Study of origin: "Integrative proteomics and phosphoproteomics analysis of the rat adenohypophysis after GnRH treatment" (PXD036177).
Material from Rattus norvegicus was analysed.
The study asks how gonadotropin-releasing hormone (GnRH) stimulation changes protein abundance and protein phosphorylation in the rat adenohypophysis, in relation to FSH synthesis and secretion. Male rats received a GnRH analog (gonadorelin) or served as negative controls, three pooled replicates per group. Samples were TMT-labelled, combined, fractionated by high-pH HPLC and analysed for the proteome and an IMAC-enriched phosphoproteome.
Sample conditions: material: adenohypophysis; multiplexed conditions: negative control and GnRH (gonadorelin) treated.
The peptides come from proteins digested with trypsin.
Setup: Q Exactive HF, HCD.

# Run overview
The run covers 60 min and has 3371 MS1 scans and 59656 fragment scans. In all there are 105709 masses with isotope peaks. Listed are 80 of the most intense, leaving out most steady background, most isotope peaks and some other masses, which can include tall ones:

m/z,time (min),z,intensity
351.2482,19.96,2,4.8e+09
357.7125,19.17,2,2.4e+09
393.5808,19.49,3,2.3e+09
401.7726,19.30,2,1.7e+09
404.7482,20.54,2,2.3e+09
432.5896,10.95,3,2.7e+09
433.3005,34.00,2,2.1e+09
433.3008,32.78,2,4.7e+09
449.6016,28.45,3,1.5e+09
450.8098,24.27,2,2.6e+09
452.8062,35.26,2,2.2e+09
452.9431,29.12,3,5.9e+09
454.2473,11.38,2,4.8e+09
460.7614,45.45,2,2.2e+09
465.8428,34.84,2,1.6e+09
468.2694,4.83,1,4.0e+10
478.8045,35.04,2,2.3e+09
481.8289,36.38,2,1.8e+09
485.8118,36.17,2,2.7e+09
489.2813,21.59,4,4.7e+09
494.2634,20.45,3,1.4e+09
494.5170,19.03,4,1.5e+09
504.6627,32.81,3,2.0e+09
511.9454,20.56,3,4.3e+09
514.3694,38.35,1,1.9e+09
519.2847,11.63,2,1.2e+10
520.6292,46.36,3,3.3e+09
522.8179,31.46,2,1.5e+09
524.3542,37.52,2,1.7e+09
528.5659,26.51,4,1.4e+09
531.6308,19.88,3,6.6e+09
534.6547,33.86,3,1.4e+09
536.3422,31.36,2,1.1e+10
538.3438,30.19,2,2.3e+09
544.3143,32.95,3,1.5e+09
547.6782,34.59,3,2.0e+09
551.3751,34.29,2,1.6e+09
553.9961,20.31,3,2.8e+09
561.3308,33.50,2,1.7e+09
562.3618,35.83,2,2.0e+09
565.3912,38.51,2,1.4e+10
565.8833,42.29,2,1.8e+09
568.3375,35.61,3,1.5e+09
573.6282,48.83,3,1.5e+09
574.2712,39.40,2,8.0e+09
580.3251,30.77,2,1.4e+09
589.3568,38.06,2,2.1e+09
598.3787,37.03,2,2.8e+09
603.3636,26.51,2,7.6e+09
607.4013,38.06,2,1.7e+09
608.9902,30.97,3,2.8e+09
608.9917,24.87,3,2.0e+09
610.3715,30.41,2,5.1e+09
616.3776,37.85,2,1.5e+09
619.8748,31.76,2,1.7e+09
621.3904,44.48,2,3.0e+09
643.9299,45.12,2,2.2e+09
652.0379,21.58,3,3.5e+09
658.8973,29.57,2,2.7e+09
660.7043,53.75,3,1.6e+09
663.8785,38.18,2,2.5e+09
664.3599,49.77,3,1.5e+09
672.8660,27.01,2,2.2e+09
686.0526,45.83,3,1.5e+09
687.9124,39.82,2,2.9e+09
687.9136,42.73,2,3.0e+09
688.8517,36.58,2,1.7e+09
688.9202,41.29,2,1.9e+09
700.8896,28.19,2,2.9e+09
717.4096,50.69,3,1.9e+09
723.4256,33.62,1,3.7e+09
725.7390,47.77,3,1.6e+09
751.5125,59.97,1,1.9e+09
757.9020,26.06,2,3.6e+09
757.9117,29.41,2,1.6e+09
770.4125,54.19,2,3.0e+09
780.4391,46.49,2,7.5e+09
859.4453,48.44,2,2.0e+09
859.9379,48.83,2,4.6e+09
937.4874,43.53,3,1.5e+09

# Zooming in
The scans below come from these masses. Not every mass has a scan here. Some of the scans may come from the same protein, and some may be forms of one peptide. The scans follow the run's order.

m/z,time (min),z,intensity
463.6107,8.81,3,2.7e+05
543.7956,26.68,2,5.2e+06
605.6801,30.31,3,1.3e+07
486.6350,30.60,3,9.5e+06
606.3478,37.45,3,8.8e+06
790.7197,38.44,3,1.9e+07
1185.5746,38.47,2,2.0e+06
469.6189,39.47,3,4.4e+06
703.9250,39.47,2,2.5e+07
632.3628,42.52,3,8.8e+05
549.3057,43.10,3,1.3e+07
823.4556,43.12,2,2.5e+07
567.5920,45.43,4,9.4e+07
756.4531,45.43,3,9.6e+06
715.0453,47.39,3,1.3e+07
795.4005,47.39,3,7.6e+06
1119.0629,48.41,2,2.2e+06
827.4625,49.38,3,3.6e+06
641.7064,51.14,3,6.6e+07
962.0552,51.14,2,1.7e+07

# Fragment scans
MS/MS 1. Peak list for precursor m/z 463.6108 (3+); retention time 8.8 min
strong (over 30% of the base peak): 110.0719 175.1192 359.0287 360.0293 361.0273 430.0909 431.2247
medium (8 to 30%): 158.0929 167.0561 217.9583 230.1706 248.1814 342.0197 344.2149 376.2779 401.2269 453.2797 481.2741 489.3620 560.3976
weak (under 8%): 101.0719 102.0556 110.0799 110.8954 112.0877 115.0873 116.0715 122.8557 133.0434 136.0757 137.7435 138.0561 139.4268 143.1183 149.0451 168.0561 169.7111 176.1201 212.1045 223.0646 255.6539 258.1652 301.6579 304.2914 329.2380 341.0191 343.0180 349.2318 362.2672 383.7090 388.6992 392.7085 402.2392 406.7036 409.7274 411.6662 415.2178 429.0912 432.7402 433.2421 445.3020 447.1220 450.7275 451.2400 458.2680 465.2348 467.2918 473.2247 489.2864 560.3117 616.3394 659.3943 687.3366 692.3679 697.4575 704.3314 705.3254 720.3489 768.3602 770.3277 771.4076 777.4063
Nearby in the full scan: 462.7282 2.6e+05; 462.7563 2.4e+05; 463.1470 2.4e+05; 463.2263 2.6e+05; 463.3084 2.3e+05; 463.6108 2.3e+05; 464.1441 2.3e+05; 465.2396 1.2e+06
Annotated peaks: y1 +K(+229.16) = 376.2779; y2 +L = 489.3620; y3 +A = 560.3976; y4 +H = 697.4575; y4^2 = 349.2318; b1 +(+229.16)-N = 344.2149; b2 +H = 481.2741; b4 +PN = 692.3679; b5^2 +H = 415.2178; b3-18 = 560.3117; b5-17^2 = 406.7036; a2 = 453.2797; imm(H) = 110.0719; whole tag = 230.1706
First choice: (+229.16)-NHPNHALK(+229.16) (confidence 0.99)

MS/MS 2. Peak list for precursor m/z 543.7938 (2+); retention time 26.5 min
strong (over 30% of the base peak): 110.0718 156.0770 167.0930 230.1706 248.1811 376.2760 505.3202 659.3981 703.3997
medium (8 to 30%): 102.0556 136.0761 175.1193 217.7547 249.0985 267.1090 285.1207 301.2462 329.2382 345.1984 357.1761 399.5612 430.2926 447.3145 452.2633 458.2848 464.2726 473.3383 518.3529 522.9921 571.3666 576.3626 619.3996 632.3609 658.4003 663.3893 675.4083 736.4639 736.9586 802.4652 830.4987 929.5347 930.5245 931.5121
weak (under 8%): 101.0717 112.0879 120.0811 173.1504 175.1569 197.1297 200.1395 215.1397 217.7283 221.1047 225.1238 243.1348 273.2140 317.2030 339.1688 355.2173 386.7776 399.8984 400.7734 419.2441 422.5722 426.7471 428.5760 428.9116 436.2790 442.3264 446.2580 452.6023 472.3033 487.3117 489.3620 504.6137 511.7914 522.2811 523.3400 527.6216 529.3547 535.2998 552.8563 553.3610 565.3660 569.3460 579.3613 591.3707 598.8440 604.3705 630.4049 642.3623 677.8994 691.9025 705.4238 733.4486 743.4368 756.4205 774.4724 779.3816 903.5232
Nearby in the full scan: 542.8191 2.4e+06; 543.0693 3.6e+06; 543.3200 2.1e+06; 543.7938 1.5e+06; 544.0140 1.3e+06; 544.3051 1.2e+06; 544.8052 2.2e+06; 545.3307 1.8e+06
Annotated peaks: y1 +H = 156.0770; y2 +E = 285.1207; b1 +(+229.16)-S = 317.2030; b2 +F = 464.2726; b4 +PA = 632.3609; b5 +A = 703.3997; b6 +V = 802.4652; b7 +E = 931.5121; y2-18 = 267.1090; b2-18 = 446.2580; a2 = 436.2790; a4 = 604.3705; a5 = 675.4083; a6 = 774.4724; imm(E) = 102.0556; imm(H) = 110.0718; imm(F) = 120.0811; whole tag = 230.1706
First choice: (+229.16)-SFPAAVEH (confidence 0.98)

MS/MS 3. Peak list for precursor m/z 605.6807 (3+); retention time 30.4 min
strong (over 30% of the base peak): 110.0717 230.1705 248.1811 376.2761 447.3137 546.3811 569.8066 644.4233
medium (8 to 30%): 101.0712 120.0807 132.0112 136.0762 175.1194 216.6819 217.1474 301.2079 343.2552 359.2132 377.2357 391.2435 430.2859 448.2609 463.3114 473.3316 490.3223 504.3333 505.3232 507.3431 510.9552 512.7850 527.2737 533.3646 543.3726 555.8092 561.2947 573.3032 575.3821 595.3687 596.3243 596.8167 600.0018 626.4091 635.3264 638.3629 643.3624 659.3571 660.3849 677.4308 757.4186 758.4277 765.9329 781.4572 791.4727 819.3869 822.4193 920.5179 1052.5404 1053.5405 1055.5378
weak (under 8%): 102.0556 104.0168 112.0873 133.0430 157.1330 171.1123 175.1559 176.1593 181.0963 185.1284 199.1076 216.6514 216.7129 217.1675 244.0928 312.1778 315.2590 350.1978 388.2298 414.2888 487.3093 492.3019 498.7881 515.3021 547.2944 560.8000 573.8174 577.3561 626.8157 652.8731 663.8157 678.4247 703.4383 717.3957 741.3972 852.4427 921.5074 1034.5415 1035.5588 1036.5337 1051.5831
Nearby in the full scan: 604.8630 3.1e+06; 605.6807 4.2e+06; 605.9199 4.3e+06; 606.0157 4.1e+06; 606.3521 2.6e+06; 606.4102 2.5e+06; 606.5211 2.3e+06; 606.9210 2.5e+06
Annotated peaks: y1 +K(+229.16) = 376.2761; y2 +A = 447.3137; y3 +V = 546.3811; y4 +M = 677.4308; y5 +N = 791.4727; y6 +E = 920.5179; y7 +N = 1034.5415; b2 +(+229.16)-SL = 430.2859; b3 +L = 543.3726; b4 +T = 644.4233; b5^2 +H = 391.2435; b6^2 +N = 448.2609; b7^2 +E = 512.7850; b8^2 +N = 569.8066; b9^2 +M = 635.3264; y4-17 = 660.3849; y11-17^2 = 741.3972; b4-18 = 626.4091; b8-18^2 = 560.8000; b8-17^2 = 561.2947; b9-17^2 = 626.8157; parent-17^3 = 600.0018; int. VA = 171.1123; int. NE = 244.0928; imm(E) = 102.0556; imm(H) = 110.0717; whole tag = 230.1705
First choice: (+229.16)-SLLTHNENMVAK(+229.16) (confidence 0.98)

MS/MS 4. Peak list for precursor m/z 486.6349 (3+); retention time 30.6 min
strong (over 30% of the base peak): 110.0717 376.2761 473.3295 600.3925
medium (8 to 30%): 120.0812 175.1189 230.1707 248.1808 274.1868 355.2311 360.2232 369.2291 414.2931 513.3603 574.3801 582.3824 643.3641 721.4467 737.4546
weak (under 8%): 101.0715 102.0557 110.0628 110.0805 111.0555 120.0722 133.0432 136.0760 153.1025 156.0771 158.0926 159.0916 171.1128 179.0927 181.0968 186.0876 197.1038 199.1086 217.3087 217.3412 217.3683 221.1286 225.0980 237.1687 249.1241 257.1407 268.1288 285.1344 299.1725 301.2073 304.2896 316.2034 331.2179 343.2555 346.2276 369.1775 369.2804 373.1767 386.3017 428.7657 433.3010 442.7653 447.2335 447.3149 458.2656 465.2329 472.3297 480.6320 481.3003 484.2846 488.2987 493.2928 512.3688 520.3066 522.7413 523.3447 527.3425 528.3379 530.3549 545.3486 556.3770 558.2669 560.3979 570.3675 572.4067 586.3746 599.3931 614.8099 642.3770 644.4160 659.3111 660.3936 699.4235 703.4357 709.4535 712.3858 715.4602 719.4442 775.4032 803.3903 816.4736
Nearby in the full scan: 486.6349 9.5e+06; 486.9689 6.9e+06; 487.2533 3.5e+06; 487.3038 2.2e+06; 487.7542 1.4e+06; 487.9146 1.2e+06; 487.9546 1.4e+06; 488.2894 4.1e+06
Annotated peaks: y1 +K(+229.16) = 376.2761; y2 +P = 473.3295; y2^2 = 237.1687; y3 +T = 574.3801; y4 +F = 721.4467; b1 +(+229.16)-A = 301.2073; b2 +I = 414.2931; b3 +V = 513.3603; b4 +S = 600.3925; b5 +H = 737.4546; b5^2 = 369.2291; b6^2 +F = 442.7653; b7^2 +T = 493.2928; y4-18 = 703.4357; b4-18 = 582.3824; b5-18 = 719.4442; b5-18^2 = 360.2232; b7-18^2 = 484.2846; a2 = 386.3017; a5 = 709.4535; parent-18^3 = 480.6320; int. TP-28 = 171.1128; int. TP-18 = 181.0968; int. SH-28 = 197.1038; int. TP = 199.1086; int. FT-28 = 221.1286; int. SH = 225.0980; int. FT = 249.1241; int. HF-28 = 257.1407; int. HF = 285.1344; imm(H) = 110.0717; imm(F) = 120.0812; whole tag = 230.1707
First choice: (+229.16)-AIVSHFTPK(+229.16) (confidence 0.99)

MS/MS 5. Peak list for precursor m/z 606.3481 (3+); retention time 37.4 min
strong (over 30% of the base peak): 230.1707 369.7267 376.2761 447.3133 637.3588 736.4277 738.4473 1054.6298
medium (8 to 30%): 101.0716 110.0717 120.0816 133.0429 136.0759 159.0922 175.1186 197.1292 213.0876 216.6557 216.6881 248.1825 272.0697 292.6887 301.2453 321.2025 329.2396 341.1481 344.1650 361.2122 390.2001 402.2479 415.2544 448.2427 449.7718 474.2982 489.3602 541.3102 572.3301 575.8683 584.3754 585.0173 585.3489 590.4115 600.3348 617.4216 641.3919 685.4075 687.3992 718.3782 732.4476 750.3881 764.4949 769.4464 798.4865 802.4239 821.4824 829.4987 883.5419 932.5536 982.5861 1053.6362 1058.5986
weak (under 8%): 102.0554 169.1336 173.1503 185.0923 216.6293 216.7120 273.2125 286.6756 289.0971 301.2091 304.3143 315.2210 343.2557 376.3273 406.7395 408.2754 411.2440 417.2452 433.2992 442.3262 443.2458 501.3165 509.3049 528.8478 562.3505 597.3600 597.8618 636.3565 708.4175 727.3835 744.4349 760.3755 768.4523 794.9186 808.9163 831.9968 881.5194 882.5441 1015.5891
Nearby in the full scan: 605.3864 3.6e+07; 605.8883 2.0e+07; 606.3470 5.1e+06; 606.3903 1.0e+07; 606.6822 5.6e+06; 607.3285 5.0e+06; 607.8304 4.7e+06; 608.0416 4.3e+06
Annotated peaks: y1 +K(+229.16) = 376.2761; y2 +A = 447.3133; y3 +H = 584.3754; y3^2 = 292.6887; y4 +G = 641.3919; y4^2 = 321.2025; y5 +P = 738.4473; y5^2 = 369.7267; y6^2 +M(+15.99) = 443.2458; y8^2 +PV = 541.3102; b1 +(+229.16)-M = 361.2122; b2 +L = 474.2982; b3 +Y = 637.3588; b4 +V = 736.4277; b6 +PV = 932.5536; y6-64 = 821.4824; y6-64^2 = 411.2440; y8-64^2 = 509.3049; b7-64 = 1015.5891; parent-64^3 = 585.0173; parent-18^3 = 600.3348; int. PVM(+15.99) = 344.1650; imm(H) = 110.0717; imm(Y) = 136.0759; whole tag = 230.1707; parent-64^3+i = 585.3489
First choice: (+229.16)-MLYVPVM(+15.99)PGHAK(+229.16) (confidence 0.99)
Likely co-fragmented peptide: (+229.16)-C(+57.02)PLC(+57.02)QQDWVVQR, 3+, precursor 606.64. Ions: y1 = 175.1186; y3 = 402.2479; y4 = 501.3165; y5 = 687.3992; y6 = 802.4239

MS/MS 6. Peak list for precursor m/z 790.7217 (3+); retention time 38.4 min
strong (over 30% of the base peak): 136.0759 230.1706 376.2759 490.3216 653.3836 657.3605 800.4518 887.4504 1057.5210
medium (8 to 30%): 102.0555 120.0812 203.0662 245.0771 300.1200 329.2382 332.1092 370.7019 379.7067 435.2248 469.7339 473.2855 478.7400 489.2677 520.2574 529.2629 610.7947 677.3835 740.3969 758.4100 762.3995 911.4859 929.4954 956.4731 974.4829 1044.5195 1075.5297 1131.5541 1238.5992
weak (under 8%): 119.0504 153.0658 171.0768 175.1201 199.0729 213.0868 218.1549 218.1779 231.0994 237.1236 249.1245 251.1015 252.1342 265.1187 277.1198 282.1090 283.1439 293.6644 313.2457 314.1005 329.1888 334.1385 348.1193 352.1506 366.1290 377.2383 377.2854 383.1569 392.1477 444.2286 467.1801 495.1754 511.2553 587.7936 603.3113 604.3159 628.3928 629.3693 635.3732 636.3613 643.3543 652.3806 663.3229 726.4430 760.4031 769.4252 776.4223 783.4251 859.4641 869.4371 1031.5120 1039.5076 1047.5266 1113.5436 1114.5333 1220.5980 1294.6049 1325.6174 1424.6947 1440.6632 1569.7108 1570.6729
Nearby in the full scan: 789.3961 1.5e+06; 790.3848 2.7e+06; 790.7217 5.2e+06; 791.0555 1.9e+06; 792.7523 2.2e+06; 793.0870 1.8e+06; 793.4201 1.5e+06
Annotated peaks: y1 +K(+229.16) = 376.2759; y2 +N = 490.3216; y3 +Y = 653.3836; y4 +F = 800.4518; y5 +E = 929.4954; y6 +D = 1044.5195; y7 +S = 1131.5541; y8 +Y = 1294.6049; b1 +(+229.16)-V = 329.2382; b2 +C(+57.02) = 489.2677; b4 +PA = 657.3605; b5 +T = 758.4100; b6 +E = 887.4504; b7 +S = 974.4829; b8 +T = 1075.5297; b9 +Y = 1238.5992; b10 +S = 1325.6174; b11 +D = 1440.6632; b12 +E = 1569.7108; y2-17 = 473.2855; y3-18 = 635.3732; y3-17 = 636.3613; y4-17 = 783.4251; y5-18 = 911.4859; y7-18 = 1113.5436; y7-17 = 1114.5333; b5-18 = 740.3969; b6-18 = 869.4371; b7-18 = 956.4731; b8-18 = 1057.5210; b9-18 = 1220.5980; a4 = 629.3693; int. SD = 203.0662; int. TE-18 = 213.0868; int. TE = 231.0994; int. TY-28 = 237.1236; int. DE = 245.0771; int. EF-28 = 249.1245; int. YS = 251.1015; int. TY = 265.1187; int. EF = 277.1198; int. SDE-18 = 314.1005; int. SDE = 332.1092; int. STY-18 = 334.1385; int. YSD-18 = 348.1193; int. STY = 352.1506; int. YSD = 366.1290; int. DEF = 392.1477; int. TYSD = 467.1801; int. YSDE = 495.1754; imm(E) = 102.0555; imm(F) = 120.0812; imm(Y) = 136.0759; whole tag = 230.1706
First choice: (+229.16)-VC(+57.02)PATESTYSDEFYNK(+229.16) isolated at M+1 (confidence 0.99)

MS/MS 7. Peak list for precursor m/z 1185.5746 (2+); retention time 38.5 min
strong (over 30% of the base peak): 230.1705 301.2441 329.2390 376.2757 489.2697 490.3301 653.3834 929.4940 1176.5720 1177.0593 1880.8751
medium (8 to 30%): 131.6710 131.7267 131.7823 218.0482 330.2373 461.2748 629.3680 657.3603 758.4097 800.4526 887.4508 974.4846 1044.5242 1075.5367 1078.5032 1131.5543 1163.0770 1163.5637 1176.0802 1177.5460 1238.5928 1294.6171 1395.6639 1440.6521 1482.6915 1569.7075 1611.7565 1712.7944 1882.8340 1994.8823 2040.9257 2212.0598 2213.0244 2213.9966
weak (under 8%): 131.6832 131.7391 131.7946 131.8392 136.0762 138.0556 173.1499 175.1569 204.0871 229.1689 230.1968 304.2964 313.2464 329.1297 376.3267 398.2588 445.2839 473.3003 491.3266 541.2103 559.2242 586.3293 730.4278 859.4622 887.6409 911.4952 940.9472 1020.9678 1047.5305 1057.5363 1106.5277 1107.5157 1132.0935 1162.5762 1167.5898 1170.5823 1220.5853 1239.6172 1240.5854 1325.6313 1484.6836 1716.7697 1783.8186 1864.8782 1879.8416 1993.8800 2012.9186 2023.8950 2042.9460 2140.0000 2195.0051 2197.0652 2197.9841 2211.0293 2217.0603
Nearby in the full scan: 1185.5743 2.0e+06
Annotated peaks: y1 +K(+229.16) = 376.2757; y3 +YN = 653.3834; y4 +F = 800.4526; y5 +E = 929.4940; y6 +D = 1044.5242; y7 +S = 1131.5543; y8 +Y = 1294.6171; y9 +T = 1395.6639; y10 +S = 1482.6915; y11 +E = 1611.7565; y12 +T = 1712.7944; y13 +A = 1783.8186; y14 +P = 1880.8751; y14^2 = 940.9472; y15 +C(+57.02) = 2040.9257; y15^2 = 1020.9678; b1 +(+229.16)-V = 329.2390; b2 +C(+57.02) = 489.2697; b3 +P = 586.3293; b4 +A = 657.3603; b5 +T = 758.4097; b6 +E = 887.4508; b7 +S = 974.4846; b8 +T = 1075.5367; b9 +Y = 1238.5928; b10 +S = 1325.6313; b11 +D = 1440.6521; b12 +E = 1569.7075; b13 +F = 1716.7697; b14 +Y = 1879.8416; b15 +N = 1993.8800; y2-17 = 473.3003; y5-18 = 911.4952; y15-17 = 2023.8950; b8-18 = 1057.5363; b9-18 = 1220.5853; a1 = 301.2441; a2 = 461.2748; a4 = 629.3680; a6 = 859.4622; a8 = 1047.5305; parent-18^2 = 1176.0802; parent-17^2 = 1176.5720; int. C(+57.02)PA = 329.1297; imm(Y) = 136.0762; whole tag = 230.1705; b15+i = 1994.8823
First choice: (+229.16)-VC(+57.02)PATESTYSDEFYNK(+229.16) isolated at M+1 (confidence 0.99)

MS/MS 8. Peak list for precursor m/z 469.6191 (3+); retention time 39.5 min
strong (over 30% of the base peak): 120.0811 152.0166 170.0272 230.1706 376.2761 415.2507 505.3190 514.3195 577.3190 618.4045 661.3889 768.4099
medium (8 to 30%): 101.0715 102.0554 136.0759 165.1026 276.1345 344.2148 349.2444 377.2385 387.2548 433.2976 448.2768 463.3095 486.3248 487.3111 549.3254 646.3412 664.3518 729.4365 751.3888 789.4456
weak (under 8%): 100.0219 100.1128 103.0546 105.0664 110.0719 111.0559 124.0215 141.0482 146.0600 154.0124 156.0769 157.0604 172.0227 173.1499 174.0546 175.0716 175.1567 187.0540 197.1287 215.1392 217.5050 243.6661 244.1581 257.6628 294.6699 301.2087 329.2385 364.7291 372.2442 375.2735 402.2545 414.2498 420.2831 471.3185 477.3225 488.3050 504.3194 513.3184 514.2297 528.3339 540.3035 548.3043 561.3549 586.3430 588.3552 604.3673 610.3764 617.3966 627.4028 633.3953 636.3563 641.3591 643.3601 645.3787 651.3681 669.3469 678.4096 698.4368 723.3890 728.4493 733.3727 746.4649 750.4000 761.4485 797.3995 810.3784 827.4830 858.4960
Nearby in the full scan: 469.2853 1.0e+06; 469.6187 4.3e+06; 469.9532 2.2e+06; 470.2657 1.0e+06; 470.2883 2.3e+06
Annotated peaks: y1 +K(+229.16) = 376.2761; y2 +E = 505.3190; y3 +L = 618.4045; y4 +Q = 746.4649; b1 +(+229.16)-N = 344.2148; b2 +A = 415.2507; b3 +V = 514.3195; b4 +F = 661.3889; b5 +Q = 789.4456; y2-18 = 487.3111; y2-18^2 = 244.1581; y4-18 = 728.4493; y4-17 = 729.4365; y4-18^2 = 364.7291; a2 = 387.2548; a3 = 486.3248; a4 = 633.3953; a5 = 761.4485; int. FQ = 276.1345; imm(Q) = 101.0715; imm(E) = 102.0554; imm(F) = 120.0811; whole tag = 230.1706
First choice: (+229.16)-NAVFQLEK(+229.16) (confidence 0.99)

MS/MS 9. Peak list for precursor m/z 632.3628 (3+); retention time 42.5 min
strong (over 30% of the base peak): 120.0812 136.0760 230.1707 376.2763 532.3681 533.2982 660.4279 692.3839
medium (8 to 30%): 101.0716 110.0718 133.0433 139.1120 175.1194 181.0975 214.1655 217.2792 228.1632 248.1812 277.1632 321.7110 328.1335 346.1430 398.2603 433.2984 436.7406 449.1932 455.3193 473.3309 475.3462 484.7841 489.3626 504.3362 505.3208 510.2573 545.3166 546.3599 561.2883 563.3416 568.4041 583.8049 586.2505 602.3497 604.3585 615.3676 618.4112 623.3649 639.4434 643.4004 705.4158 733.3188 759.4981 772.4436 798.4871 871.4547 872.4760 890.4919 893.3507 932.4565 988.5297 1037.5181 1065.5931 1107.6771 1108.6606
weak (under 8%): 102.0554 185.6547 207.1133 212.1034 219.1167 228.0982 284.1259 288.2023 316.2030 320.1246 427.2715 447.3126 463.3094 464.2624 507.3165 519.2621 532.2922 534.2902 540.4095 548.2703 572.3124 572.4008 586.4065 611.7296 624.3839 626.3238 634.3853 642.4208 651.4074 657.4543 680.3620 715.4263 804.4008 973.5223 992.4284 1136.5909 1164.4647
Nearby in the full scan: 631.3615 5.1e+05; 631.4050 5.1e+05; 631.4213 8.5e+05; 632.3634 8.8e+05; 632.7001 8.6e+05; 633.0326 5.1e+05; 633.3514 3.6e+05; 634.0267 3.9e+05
Annotated peaks: y1 +K(+229.16) = 376.2763; y2 +V = 475.3462; y3 +G = 532.3681; y4 +Q = 660.4279; y5 +V = 759.4981; y9^2 = 602.3497; b3 +(+229.16)-YGI = 563.3416; b4 +E = 692.3839; b6 +PT = 890.4919; b7 +M(+15.99) = 1037.5181; b8 +V = 1136.5909; y4-18 = 642.4208; y4-17 = 643.4004; y8-17^2 = 545.3166; b6-18 = 872.4760; b7-64 = 973.5223; int. PTM(+15.99)-18 = 328.1335; int. PTM(+15.99) = 346.1430; imm(Q) = 101.0716; imm(E) = 102.0554; imm(Y) = 136.0760; whole tag = 230.1707
First choice: (+229.16)-YGIEPTM(+15.99)VVQGVK(+229.16) (confidence 0.99)

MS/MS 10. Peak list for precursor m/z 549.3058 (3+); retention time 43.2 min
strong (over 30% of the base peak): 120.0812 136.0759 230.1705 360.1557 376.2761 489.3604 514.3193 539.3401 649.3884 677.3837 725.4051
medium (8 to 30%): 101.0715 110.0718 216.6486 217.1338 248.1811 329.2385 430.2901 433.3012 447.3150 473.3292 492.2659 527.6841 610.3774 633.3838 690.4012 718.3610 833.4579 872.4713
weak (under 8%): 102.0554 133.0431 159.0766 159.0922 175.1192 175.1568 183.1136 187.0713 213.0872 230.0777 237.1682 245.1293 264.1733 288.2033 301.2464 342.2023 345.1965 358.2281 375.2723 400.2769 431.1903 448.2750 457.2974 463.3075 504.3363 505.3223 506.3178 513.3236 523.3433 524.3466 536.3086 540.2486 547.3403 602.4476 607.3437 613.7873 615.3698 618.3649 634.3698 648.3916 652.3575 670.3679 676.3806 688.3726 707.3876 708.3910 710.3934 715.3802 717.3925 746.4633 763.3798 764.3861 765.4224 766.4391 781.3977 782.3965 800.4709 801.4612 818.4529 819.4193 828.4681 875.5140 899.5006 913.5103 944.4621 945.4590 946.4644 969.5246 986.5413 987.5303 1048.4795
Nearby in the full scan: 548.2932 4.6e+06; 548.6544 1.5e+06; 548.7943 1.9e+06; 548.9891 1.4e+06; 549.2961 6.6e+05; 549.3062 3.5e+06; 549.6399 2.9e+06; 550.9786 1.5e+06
Annotated peaks: y1 +K(+229.16) = 376.2761; y2 +Y = 539.3401; y3 +A = 610.3774; y4 +D = 725.4051; y5 +F = 872.4713; y6 +P = 969.5246; b1 +(+229.16)-V = 329.2385; b2 +A = 400.2769; b3 +G = 457.2974; b4 +G = 514.3193; b5 +Y = 677.3837; y4-18 = 707.3876; a1 = 301.2464; a5 = 649.3884; int. DA-28 = 159.0766; int. DA = 187.0713; int. PF-28 = 217.1338; int. PF = 245.1293; int. PFD = 360.1557; int. PFDA = 431.1903; imm(F) = 120.0812; imm(Y) = 136.0759; whole tag = 230.1705
First choice: (+229.16)-VAGGYPFDAYK(+229.16) (confidence 0.99)

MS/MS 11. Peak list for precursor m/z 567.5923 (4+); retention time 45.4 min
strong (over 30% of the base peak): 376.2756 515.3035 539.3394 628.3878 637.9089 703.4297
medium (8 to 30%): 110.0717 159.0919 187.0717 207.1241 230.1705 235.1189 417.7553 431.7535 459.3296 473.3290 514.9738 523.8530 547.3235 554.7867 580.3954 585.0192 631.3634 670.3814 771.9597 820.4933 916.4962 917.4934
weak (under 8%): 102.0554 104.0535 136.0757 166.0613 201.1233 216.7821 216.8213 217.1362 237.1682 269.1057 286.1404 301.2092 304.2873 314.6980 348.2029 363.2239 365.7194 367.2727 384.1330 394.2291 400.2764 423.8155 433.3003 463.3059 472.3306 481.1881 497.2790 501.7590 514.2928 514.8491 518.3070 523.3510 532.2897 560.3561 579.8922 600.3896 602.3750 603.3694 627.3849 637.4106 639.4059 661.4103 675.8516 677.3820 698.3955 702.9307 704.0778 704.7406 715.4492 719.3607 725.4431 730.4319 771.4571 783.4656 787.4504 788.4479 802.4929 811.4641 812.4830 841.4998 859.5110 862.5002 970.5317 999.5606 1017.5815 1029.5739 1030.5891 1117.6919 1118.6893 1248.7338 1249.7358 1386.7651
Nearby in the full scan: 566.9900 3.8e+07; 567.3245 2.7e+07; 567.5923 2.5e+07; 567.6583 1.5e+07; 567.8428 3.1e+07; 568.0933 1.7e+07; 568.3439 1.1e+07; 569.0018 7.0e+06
Annotated peaks: y1 +K(+229.16) = 376.2756; y2^2 +K(+229.16) = 367.2727; y3^2 +L = 423.8155; y4^2 +A = 459.3296; y5^2 +E = 523.8530; y6^2 +I = 580.3954; y7^2 +D = 637.9089; y8^2 +M = 703.4297; y9^2 +H = 771.9597; y9^3 = 514.9738; y10^2 +P = 820.4933; y10^3 = 547.3235; y11^3 +I = 585.0192; b1 +(+229.16)-A = 301.2092; b2 +V = 400.2764; b3 +D = 515.3035; b4 +I = 628.3878; b5 +P = 725.4431; b6 +H = 862.5002; b6^2 = 431.7535; b7^2 +M = 497.2790; b8^2 +D = 554.7867; b10^2 +IE = 675.8516; b13^3 +ALK(+229.16) = 631.3634; y5-18^2 = 514.8491; a4 = 600.3896; int. PH-28 = 207.1241; int. PH = 235.1189; int. HM = 269.1057; int. IPH = 348.2029; int. HMD = 384.1330; int. PHMD = 481.1881; imm(E) = 102.0554; imm(M) = 104.0535; imm(H) = 110.0717; whole tag = 230.1705
First choice: (+229.16)-AVDIPHMDIEALK(+229.16)K(+229.16) (confidence 0.99)
Likely co-fragmented peptide: (+229.16)-GTGSVVGELMYK(+229.16), 3+, precursor 566.99. Ions: b4 = 532.2897; y2 = 539.3394; y3 = 670.3814; b6 = 730.4319; y4 = 783.4656; b7 = 787.4504; b8 = 916.4962; b9 = 1029.5739

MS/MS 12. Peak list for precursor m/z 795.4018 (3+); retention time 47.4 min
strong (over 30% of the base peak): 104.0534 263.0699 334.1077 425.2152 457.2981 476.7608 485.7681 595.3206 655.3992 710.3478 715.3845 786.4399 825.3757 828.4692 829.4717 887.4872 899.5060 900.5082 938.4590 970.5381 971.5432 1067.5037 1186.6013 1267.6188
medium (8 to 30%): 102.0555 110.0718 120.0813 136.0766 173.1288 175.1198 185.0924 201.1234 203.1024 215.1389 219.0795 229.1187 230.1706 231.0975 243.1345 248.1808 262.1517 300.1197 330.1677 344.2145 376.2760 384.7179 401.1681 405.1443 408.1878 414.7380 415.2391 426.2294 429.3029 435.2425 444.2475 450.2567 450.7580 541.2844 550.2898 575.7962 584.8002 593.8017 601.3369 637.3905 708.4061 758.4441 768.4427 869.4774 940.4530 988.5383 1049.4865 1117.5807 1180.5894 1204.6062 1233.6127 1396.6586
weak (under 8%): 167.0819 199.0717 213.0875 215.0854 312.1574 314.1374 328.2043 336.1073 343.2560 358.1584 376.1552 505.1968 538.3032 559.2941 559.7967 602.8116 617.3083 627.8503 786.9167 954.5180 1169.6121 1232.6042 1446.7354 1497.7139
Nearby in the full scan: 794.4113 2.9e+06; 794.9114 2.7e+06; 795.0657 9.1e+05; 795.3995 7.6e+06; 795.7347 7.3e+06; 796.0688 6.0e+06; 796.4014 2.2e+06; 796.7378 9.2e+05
Annotated peaks: y1 +R = 175.1198; y2 +S = 262.1517; y3 +Y = 425.2152; y4 +L = 538.3032; y5 +G = 595.3206; y6 +D = 710.3478; y7 +D = 825.3757; y8 +I = 938.4590; y9 +E = 1067.5037; y10 +L = 1180.5894; y11 +S = 1267.6188; y12 +E = 1396.6586; y13 +T = 1497.7139; b1 +(+229.16)-N = 344.2145; b2 +L = 457.2981; b4 +PT = 655.3992; b5 +M = 786.4399; b6 +T = 887.4872; b7 +T = 988.5383; b8 +E = 1117.5807; b9 +S = 1204.6062; b11 +LE = 1446.7354; y3-17 = 408.1878; y9-18 = 1049.4865; b4-18 = 637.3905; b6-18 = 869.4774; b9-18 = 1186.6013; a2 = 429.3029; a5 = 758.4441; int. SL-28 = 173.1288; int. TT-18 = 185.0924; int. SL = 201.1234; int. TT = 203.1024; int. TE-18 = 213.0875; int. LE-28 = 215.1389; int. ID = 229.1187; int. TE = 231.0975; int. LE = 243.1345; int. ESL-18 = 312.1574; int. ESL = 330.1677; int. IDDG = 401.1681; imm(E) = 102.0555; imm(M) = 104.0534; imm(Y) = 136.0766; whole tag = 230.1706
First choice: (+229.16)-NLPTMTTESLEIDDGLYSR (confidence 0.99)

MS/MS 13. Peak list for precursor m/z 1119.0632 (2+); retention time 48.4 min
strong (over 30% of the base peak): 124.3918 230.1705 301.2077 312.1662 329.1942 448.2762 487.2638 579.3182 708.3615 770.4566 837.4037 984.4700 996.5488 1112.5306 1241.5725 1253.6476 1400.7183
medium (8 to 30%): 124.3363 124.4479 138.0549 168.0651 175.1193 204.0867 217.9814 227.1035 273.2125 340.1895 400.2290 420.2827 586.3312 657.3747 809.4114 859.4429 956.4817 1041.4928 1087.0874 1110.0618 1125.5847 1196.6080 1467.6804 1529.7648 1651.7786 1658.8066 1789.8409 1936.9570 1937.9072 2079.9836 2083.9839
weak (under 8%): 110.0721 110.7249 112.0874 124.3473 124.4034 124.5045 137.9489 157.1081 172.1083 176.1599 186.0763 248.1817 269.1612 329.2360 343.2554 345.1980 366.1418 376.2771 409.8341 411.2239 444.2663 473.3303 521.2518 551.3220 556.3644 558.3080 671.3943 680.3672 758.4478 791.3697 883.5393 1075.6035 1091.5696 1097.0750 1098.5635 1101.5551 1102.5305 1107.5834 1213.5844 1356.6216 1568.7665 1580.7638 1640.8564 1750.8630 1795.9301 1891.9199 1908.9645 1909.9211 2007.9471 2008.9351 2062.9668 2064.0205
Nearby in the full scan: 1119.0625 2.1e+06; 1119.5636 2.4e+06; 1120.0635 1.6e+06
Annotated peaks: y1 +R = 175.1193; y3 +PG = 329.1942; y4 +A = 400.2290; y5 +S = 487.2638; y6 +V = 586.3312; y7 +A = 657.3747; y8 +L = 770.4566; y10 +PE = 996.5488; y11 +E = 1125.5847; y13 +GA = 1253.6476; y14 +F = 1400.7183; y15 +E = 1529.7648; y16 +E = 1658.8066; y17 +M = 1789.8409; b1 +(+229.16)-A = 301.2077; b2 +F = 448.2762; b3 +M = 579.3182; b4 +E = 708.3615; b5 +E = 837.4037; b6 +F = 984.4700; b7 +G = 1041.4928; b8 +A = 1112.5306; b9 +E = 1241.5725; b11 +PE = 1467.6804; b12 +L = 1580.7638; b13 +A = 1651.7786; b14 +V = 1750.8630; y1-18 = 157.1081; y3-17 = 312.1662; y11-18 = 1107.5834; a1 = 273.2125; a2 = 420.2827; a3 = 551.3220; a4 = 680.3672; a5 = 809.4114; a6 = 956.4817; a9 = 1213.5844; parent-18^2 = 1110.0618; int. EP = 227.1035; int. PEL = 340.1895; int. PELA = 411.2239; imm(R-17) = 112.0874; whole tag = 230.1705
First choice: (+229.16)-AFMEEFGAEPELAVSAPGR (confidence 0.99)

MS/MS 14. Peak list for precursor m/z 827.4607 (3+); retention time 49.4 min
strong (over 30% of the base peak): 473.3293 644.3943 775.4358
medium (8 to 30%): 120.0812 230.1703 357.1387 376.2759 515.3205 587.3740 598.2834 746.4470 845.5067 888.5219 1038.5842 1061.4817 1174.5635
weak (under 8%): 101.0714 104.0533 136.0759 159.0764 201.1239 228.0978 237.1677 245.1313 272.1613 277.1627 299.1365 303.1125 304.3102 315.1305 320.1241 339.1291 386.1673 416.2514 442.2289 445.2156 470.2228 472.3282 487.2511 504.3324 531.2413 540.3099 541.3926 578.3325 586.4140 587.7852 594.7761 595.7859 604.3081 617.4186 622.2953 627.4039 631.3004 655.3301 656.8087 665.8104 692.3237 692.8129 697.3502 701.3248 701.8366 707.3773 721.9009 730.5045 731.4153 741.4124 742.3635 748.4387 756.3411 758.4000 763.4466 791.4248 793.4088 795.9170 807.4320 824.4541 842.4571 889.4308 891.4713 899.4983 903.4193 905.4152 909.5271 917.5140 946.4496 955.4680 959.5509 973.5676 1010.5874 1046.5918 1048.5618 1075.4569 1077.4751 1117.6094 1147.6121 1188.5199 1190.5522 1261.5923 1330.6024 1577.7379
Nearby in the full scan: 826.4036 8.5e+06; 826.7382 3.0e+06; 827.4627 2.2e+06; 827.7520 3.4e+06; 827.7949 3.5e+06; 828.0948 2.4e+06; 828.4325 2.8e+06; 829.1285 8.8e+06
Annotated peaks: y1 +K(+229.16) = 376.2759; y2 +P = 473.3293; y2^2 = 237.1677; y3 +L = 586.4140; y4 +C(+57.02) = 746.4470; y5 +V = 845.5067; y6 +Q = 973.5676; y11^2 = 721.9009; b1 +(+229.16)-W = 416.2514; b2 +V = 515.3205; b4 +PE = 741.4124; b5 +T = 842.4571; b7 +PV = 1038.5842; b5-18 = 824.4541; b8-18 = 1117.6094; a7 = 1010.5874; int. PGSD = 357.1387; int. PGSDL = 470.2228; int. PGSDLQ = 598.2834; imm(Q) = 101.0714; whole tag = 230.1703
First choice: (+229.16)-WVPETPVPGSDLQVC(+57.02)LPK(+229.16) (confidence 0.99)

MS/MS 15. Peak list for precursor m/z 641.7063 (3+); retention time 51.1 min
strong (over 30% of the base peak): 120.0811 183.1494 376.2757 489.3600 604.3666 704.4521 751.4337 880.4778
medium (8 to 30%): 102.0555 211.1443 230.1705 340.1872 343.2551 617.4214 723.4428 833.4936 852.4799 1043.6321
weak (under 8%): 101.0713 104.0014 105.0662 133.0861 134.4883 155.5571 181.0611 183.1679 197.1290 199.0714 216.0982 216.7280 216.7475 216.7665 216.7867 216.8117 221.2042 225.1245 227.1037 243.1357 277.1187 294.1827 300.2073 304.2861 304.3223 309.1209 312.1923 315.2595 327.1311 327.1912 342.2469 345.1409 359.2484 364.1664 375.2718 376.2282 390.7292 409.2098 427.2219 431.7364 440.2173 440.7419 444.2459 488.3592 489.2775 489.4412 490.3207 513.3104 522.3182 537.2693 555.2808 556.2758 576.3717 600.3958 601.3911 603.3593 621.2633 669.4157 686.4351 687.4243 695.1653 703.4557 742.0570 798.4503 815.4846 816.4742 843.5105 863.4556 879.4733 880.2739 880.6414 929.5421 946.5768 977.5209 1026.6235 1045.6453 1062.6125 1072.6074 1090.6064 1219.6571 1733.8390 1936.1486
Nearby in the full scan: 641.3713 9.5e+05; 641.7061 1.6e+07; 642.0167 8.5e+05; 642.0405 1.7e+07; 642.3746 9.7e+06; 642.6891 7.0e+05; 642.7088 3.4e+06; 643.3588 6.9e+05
Annotated peaks: y1 +K(+229.16) = 376.2757; y2 +I = 489.3600; y3 +Q = 617.4214; y4 +S = 704.4521; y5 +E = 833.4936; y6 +L = 946.5768; y7 +P = 1043.6321; y7^2 = 522.3182; b1 +(+229.16)-I = 343.2551; b2 +F = 490.3207; b3 +N = 604.3666; b4 +F = 751.4337; b5 +E = 880.4778; b6 +P = 977.5209; b7 +L = 1090.6064; b8 +E = 1219.6571; y1-17 = 359.2484; y3-17 = 600.3958; y4-18 = 686.4351; y4-17 = 687.4243; y5-18 = 815.4846; y5-17 = 816.4742; y6-17 = 929.5421; y7-18^2 = 513.3104; b5-17 = 863.4556; b7-18 = 1072.6074; a1 = 315.2595; a3 = 576.3717; a4 = 723.4428; a5 = 852.4799; a7 = 1062.6125; int. PL-28 = 183.1494; int. PL = 211.1443; int. SQ = 216.0982; int. LE-18 = 225.1245; int. EP = 227.1037; int. LE = 243.1357; int. FE = 277.1187; int. ESQ-18 = 327.1311; int. EPL = 340.1872; int. ESQ = 345.1409; int. PLES = 427.2219; int. PLESQ = 555.2808; imm(Q) = 101.0713; imm(E) = 102.0555; imm(F) = 120.0811; whole tag = 230.1705
First choice: (+229.16)-IFNFEPLESQIK(+229.16) (confidence 0.99)

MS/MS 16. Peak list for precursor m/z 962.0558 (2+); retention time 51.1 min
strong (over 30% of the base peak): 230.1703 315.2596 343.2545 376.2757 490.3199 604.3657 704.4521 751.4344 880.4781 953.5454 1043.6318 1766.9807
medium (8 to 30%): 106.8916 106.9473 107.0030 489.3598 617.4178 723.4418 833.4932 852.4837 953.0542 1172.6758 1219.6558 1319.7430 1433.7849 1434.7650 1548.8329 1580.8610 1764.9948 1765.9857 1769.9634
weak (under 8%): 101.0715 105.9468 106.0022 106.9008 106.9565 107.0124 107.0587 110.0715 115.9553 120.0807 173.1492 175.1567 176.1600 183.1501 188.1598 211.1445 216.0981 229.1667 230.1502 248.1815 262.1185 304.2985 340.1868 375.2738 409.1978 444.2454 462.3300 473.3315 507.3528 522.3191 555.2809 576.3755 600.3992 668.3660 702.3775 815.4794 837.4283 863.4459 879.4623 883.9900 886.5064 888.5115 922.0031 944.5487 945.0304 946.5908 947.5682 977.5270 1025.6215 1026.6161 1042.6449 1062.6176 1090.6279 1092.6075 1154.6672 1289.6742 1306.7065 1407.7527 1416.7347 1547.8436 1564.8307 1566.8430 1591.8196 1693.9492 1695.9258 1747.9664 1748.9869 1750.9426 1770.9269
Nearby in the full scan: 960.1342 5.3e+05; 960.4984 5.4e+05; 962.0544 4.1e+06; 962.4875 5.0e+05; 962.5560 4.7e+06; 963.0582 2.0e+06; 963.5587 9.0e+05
Same neutral mass as scan 15, in a different charge state and at about the same time. Recurring here: that scan's b8, y1, y2, y3, y4, y5, y7 and y7^2.
Annotated peaks: y1 +K(+229.16) = 376.2757; y2 +I = 489.3598; y3 +Q = 617.4178; y4 +S = 704.4521; y5 +E = 833.4932; y7 +PL = 1043.6318; y7^2 = 522.3191; y8 +E = 1172.6758; y9 +F = 1319.7430; y10 +N = 1433.7849; y11 +F = 1580.8610; b1 +(+229.16)-I = 343.2545; b2 +F = 490.3199; b3 +N = 604.3657; b4 +F = 751.4344; b5 +E = 880.4781; b6 +P = 977.5270; b8 +LE = 1219.6558; b11 +SQI = 1547.8436; y5-18 = 815.4794; y7-18 = 1025.6215; y8-18 = 1154.6672; b5-17 = 863.4459; b9-17 = 1289.6742; b10-18 = 1416.7347; a1 = 315.2596; a2 = 462.3300; a3 = 576.3755; a4 = 723.4418; a5 = 852.4837; parent-18^2 = 953.0542; parent-17^2 = 953.5454; int. PL-28 = 183.1501; int. PL = 211.1445; int. SQ = 216.0981; int. FN = 262.1185; int. EPL = 340.1868; int. PLESQ = 555.2809; int. PLESQI = 668.3660; imm(Q) = 101.0715; imm(F) = 120.0807; whole tag = 230.1703; y7-18+i = 1026.6161
First choice: (+229.16)-IFNFEPLESQIK(+229.16) (confidence 0.99)

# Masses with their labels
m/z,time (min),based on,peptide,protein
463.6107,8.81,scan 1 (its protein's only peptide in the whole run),(+229.16)-NHPNHALK(+229.16),Gjb6 (rests on one peptide)
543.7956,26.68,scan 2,(+229.16)-SFPAAVEH,Uba6
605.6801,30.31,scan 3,(+229.16)-SLLTHNENMVAK(+229.16),Rpl10a
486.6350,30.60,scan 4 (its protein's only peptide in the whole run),(+229.16)-AIVSHFTPK(+229.16),Armh3 (rests on one peptide)
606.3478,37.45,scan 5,(+229.16)-MLYVPVM(+15.99)PGHAK(+229.16),Uba6
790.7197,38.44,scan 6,(+229.16)-VC(+57.02)PATESTYSDEFYNK(+229.16) isolated at M+1,Uba6
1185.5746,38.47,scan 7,(+229.16)-VC(+57.02)PATESTYSDEFYNK(+229.16) isolated at M+1,Uba6
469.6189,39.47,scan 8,(+229.16)-NAVFQLEK(+229.16),Uba6
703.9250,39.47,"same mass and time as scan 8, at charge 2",(+229.16)-NAVFQLEK(+229.16),Uba6
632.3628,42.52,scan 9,(+229.16)-YGIEPTM(+15.99)VVQGVK(+229.16),Uba6
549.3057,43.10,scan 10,(+229.16)-VAGGYPFDAYK(+229.16),Uba6
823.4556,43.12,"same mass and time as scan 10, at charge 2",(+229.16)-VAGGYPFDAYK(+229.16),Uba6
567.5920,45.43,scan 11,(+229.16)-AVDIPHMDIEALK(+229.16)K(+229.16),Rpl10a
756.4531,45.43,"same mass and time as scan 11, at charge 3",(+229.16)-AVDIPHMDIEALK(+229.16)K(+229.16),Rpl10a
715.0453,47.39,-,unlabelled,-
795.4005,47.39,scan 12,(+229.16)-NLPTMTTESLEIDDGLYSR,Uba6
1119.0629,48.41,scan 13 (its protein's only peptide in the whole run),(+229.16)-AFMEEFGAEPELAVSAPGR,Galk1 (rests on one peptide)
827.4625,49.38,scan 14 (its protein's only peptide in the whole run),(+229.16)-WVPETPVPGSDLQVC(+57.02)LPK(+229.16),Gpc3 (rests on one peptide)
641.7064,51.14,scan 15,(+229.16)-IFNFEPLESQIK(+229.16),Uba6
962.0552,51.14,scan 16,(+229.16)-IFNFEPLESQIK(+229.16),Uba6

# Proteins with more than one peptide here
- Scans 2, 5, 6, 7, 8, 9, 10, 12, 15 and 16: 8 peptides of Ubiquitin-like modifier activating enzyme 6 (Uba6, A0ABK0LTY5). These scans cover residues 292-310, 560-571, 809-824, 893-900, 1087-1094, 1176-1186 and 1243-1267 of its 1317 residues.
- Scans 3 and 11: 2 peptides of Large ribosomal subunit protein uL1 (Rpl10a, P62907). These scans cover residues 79-92 and 136-147 of its 217 residues.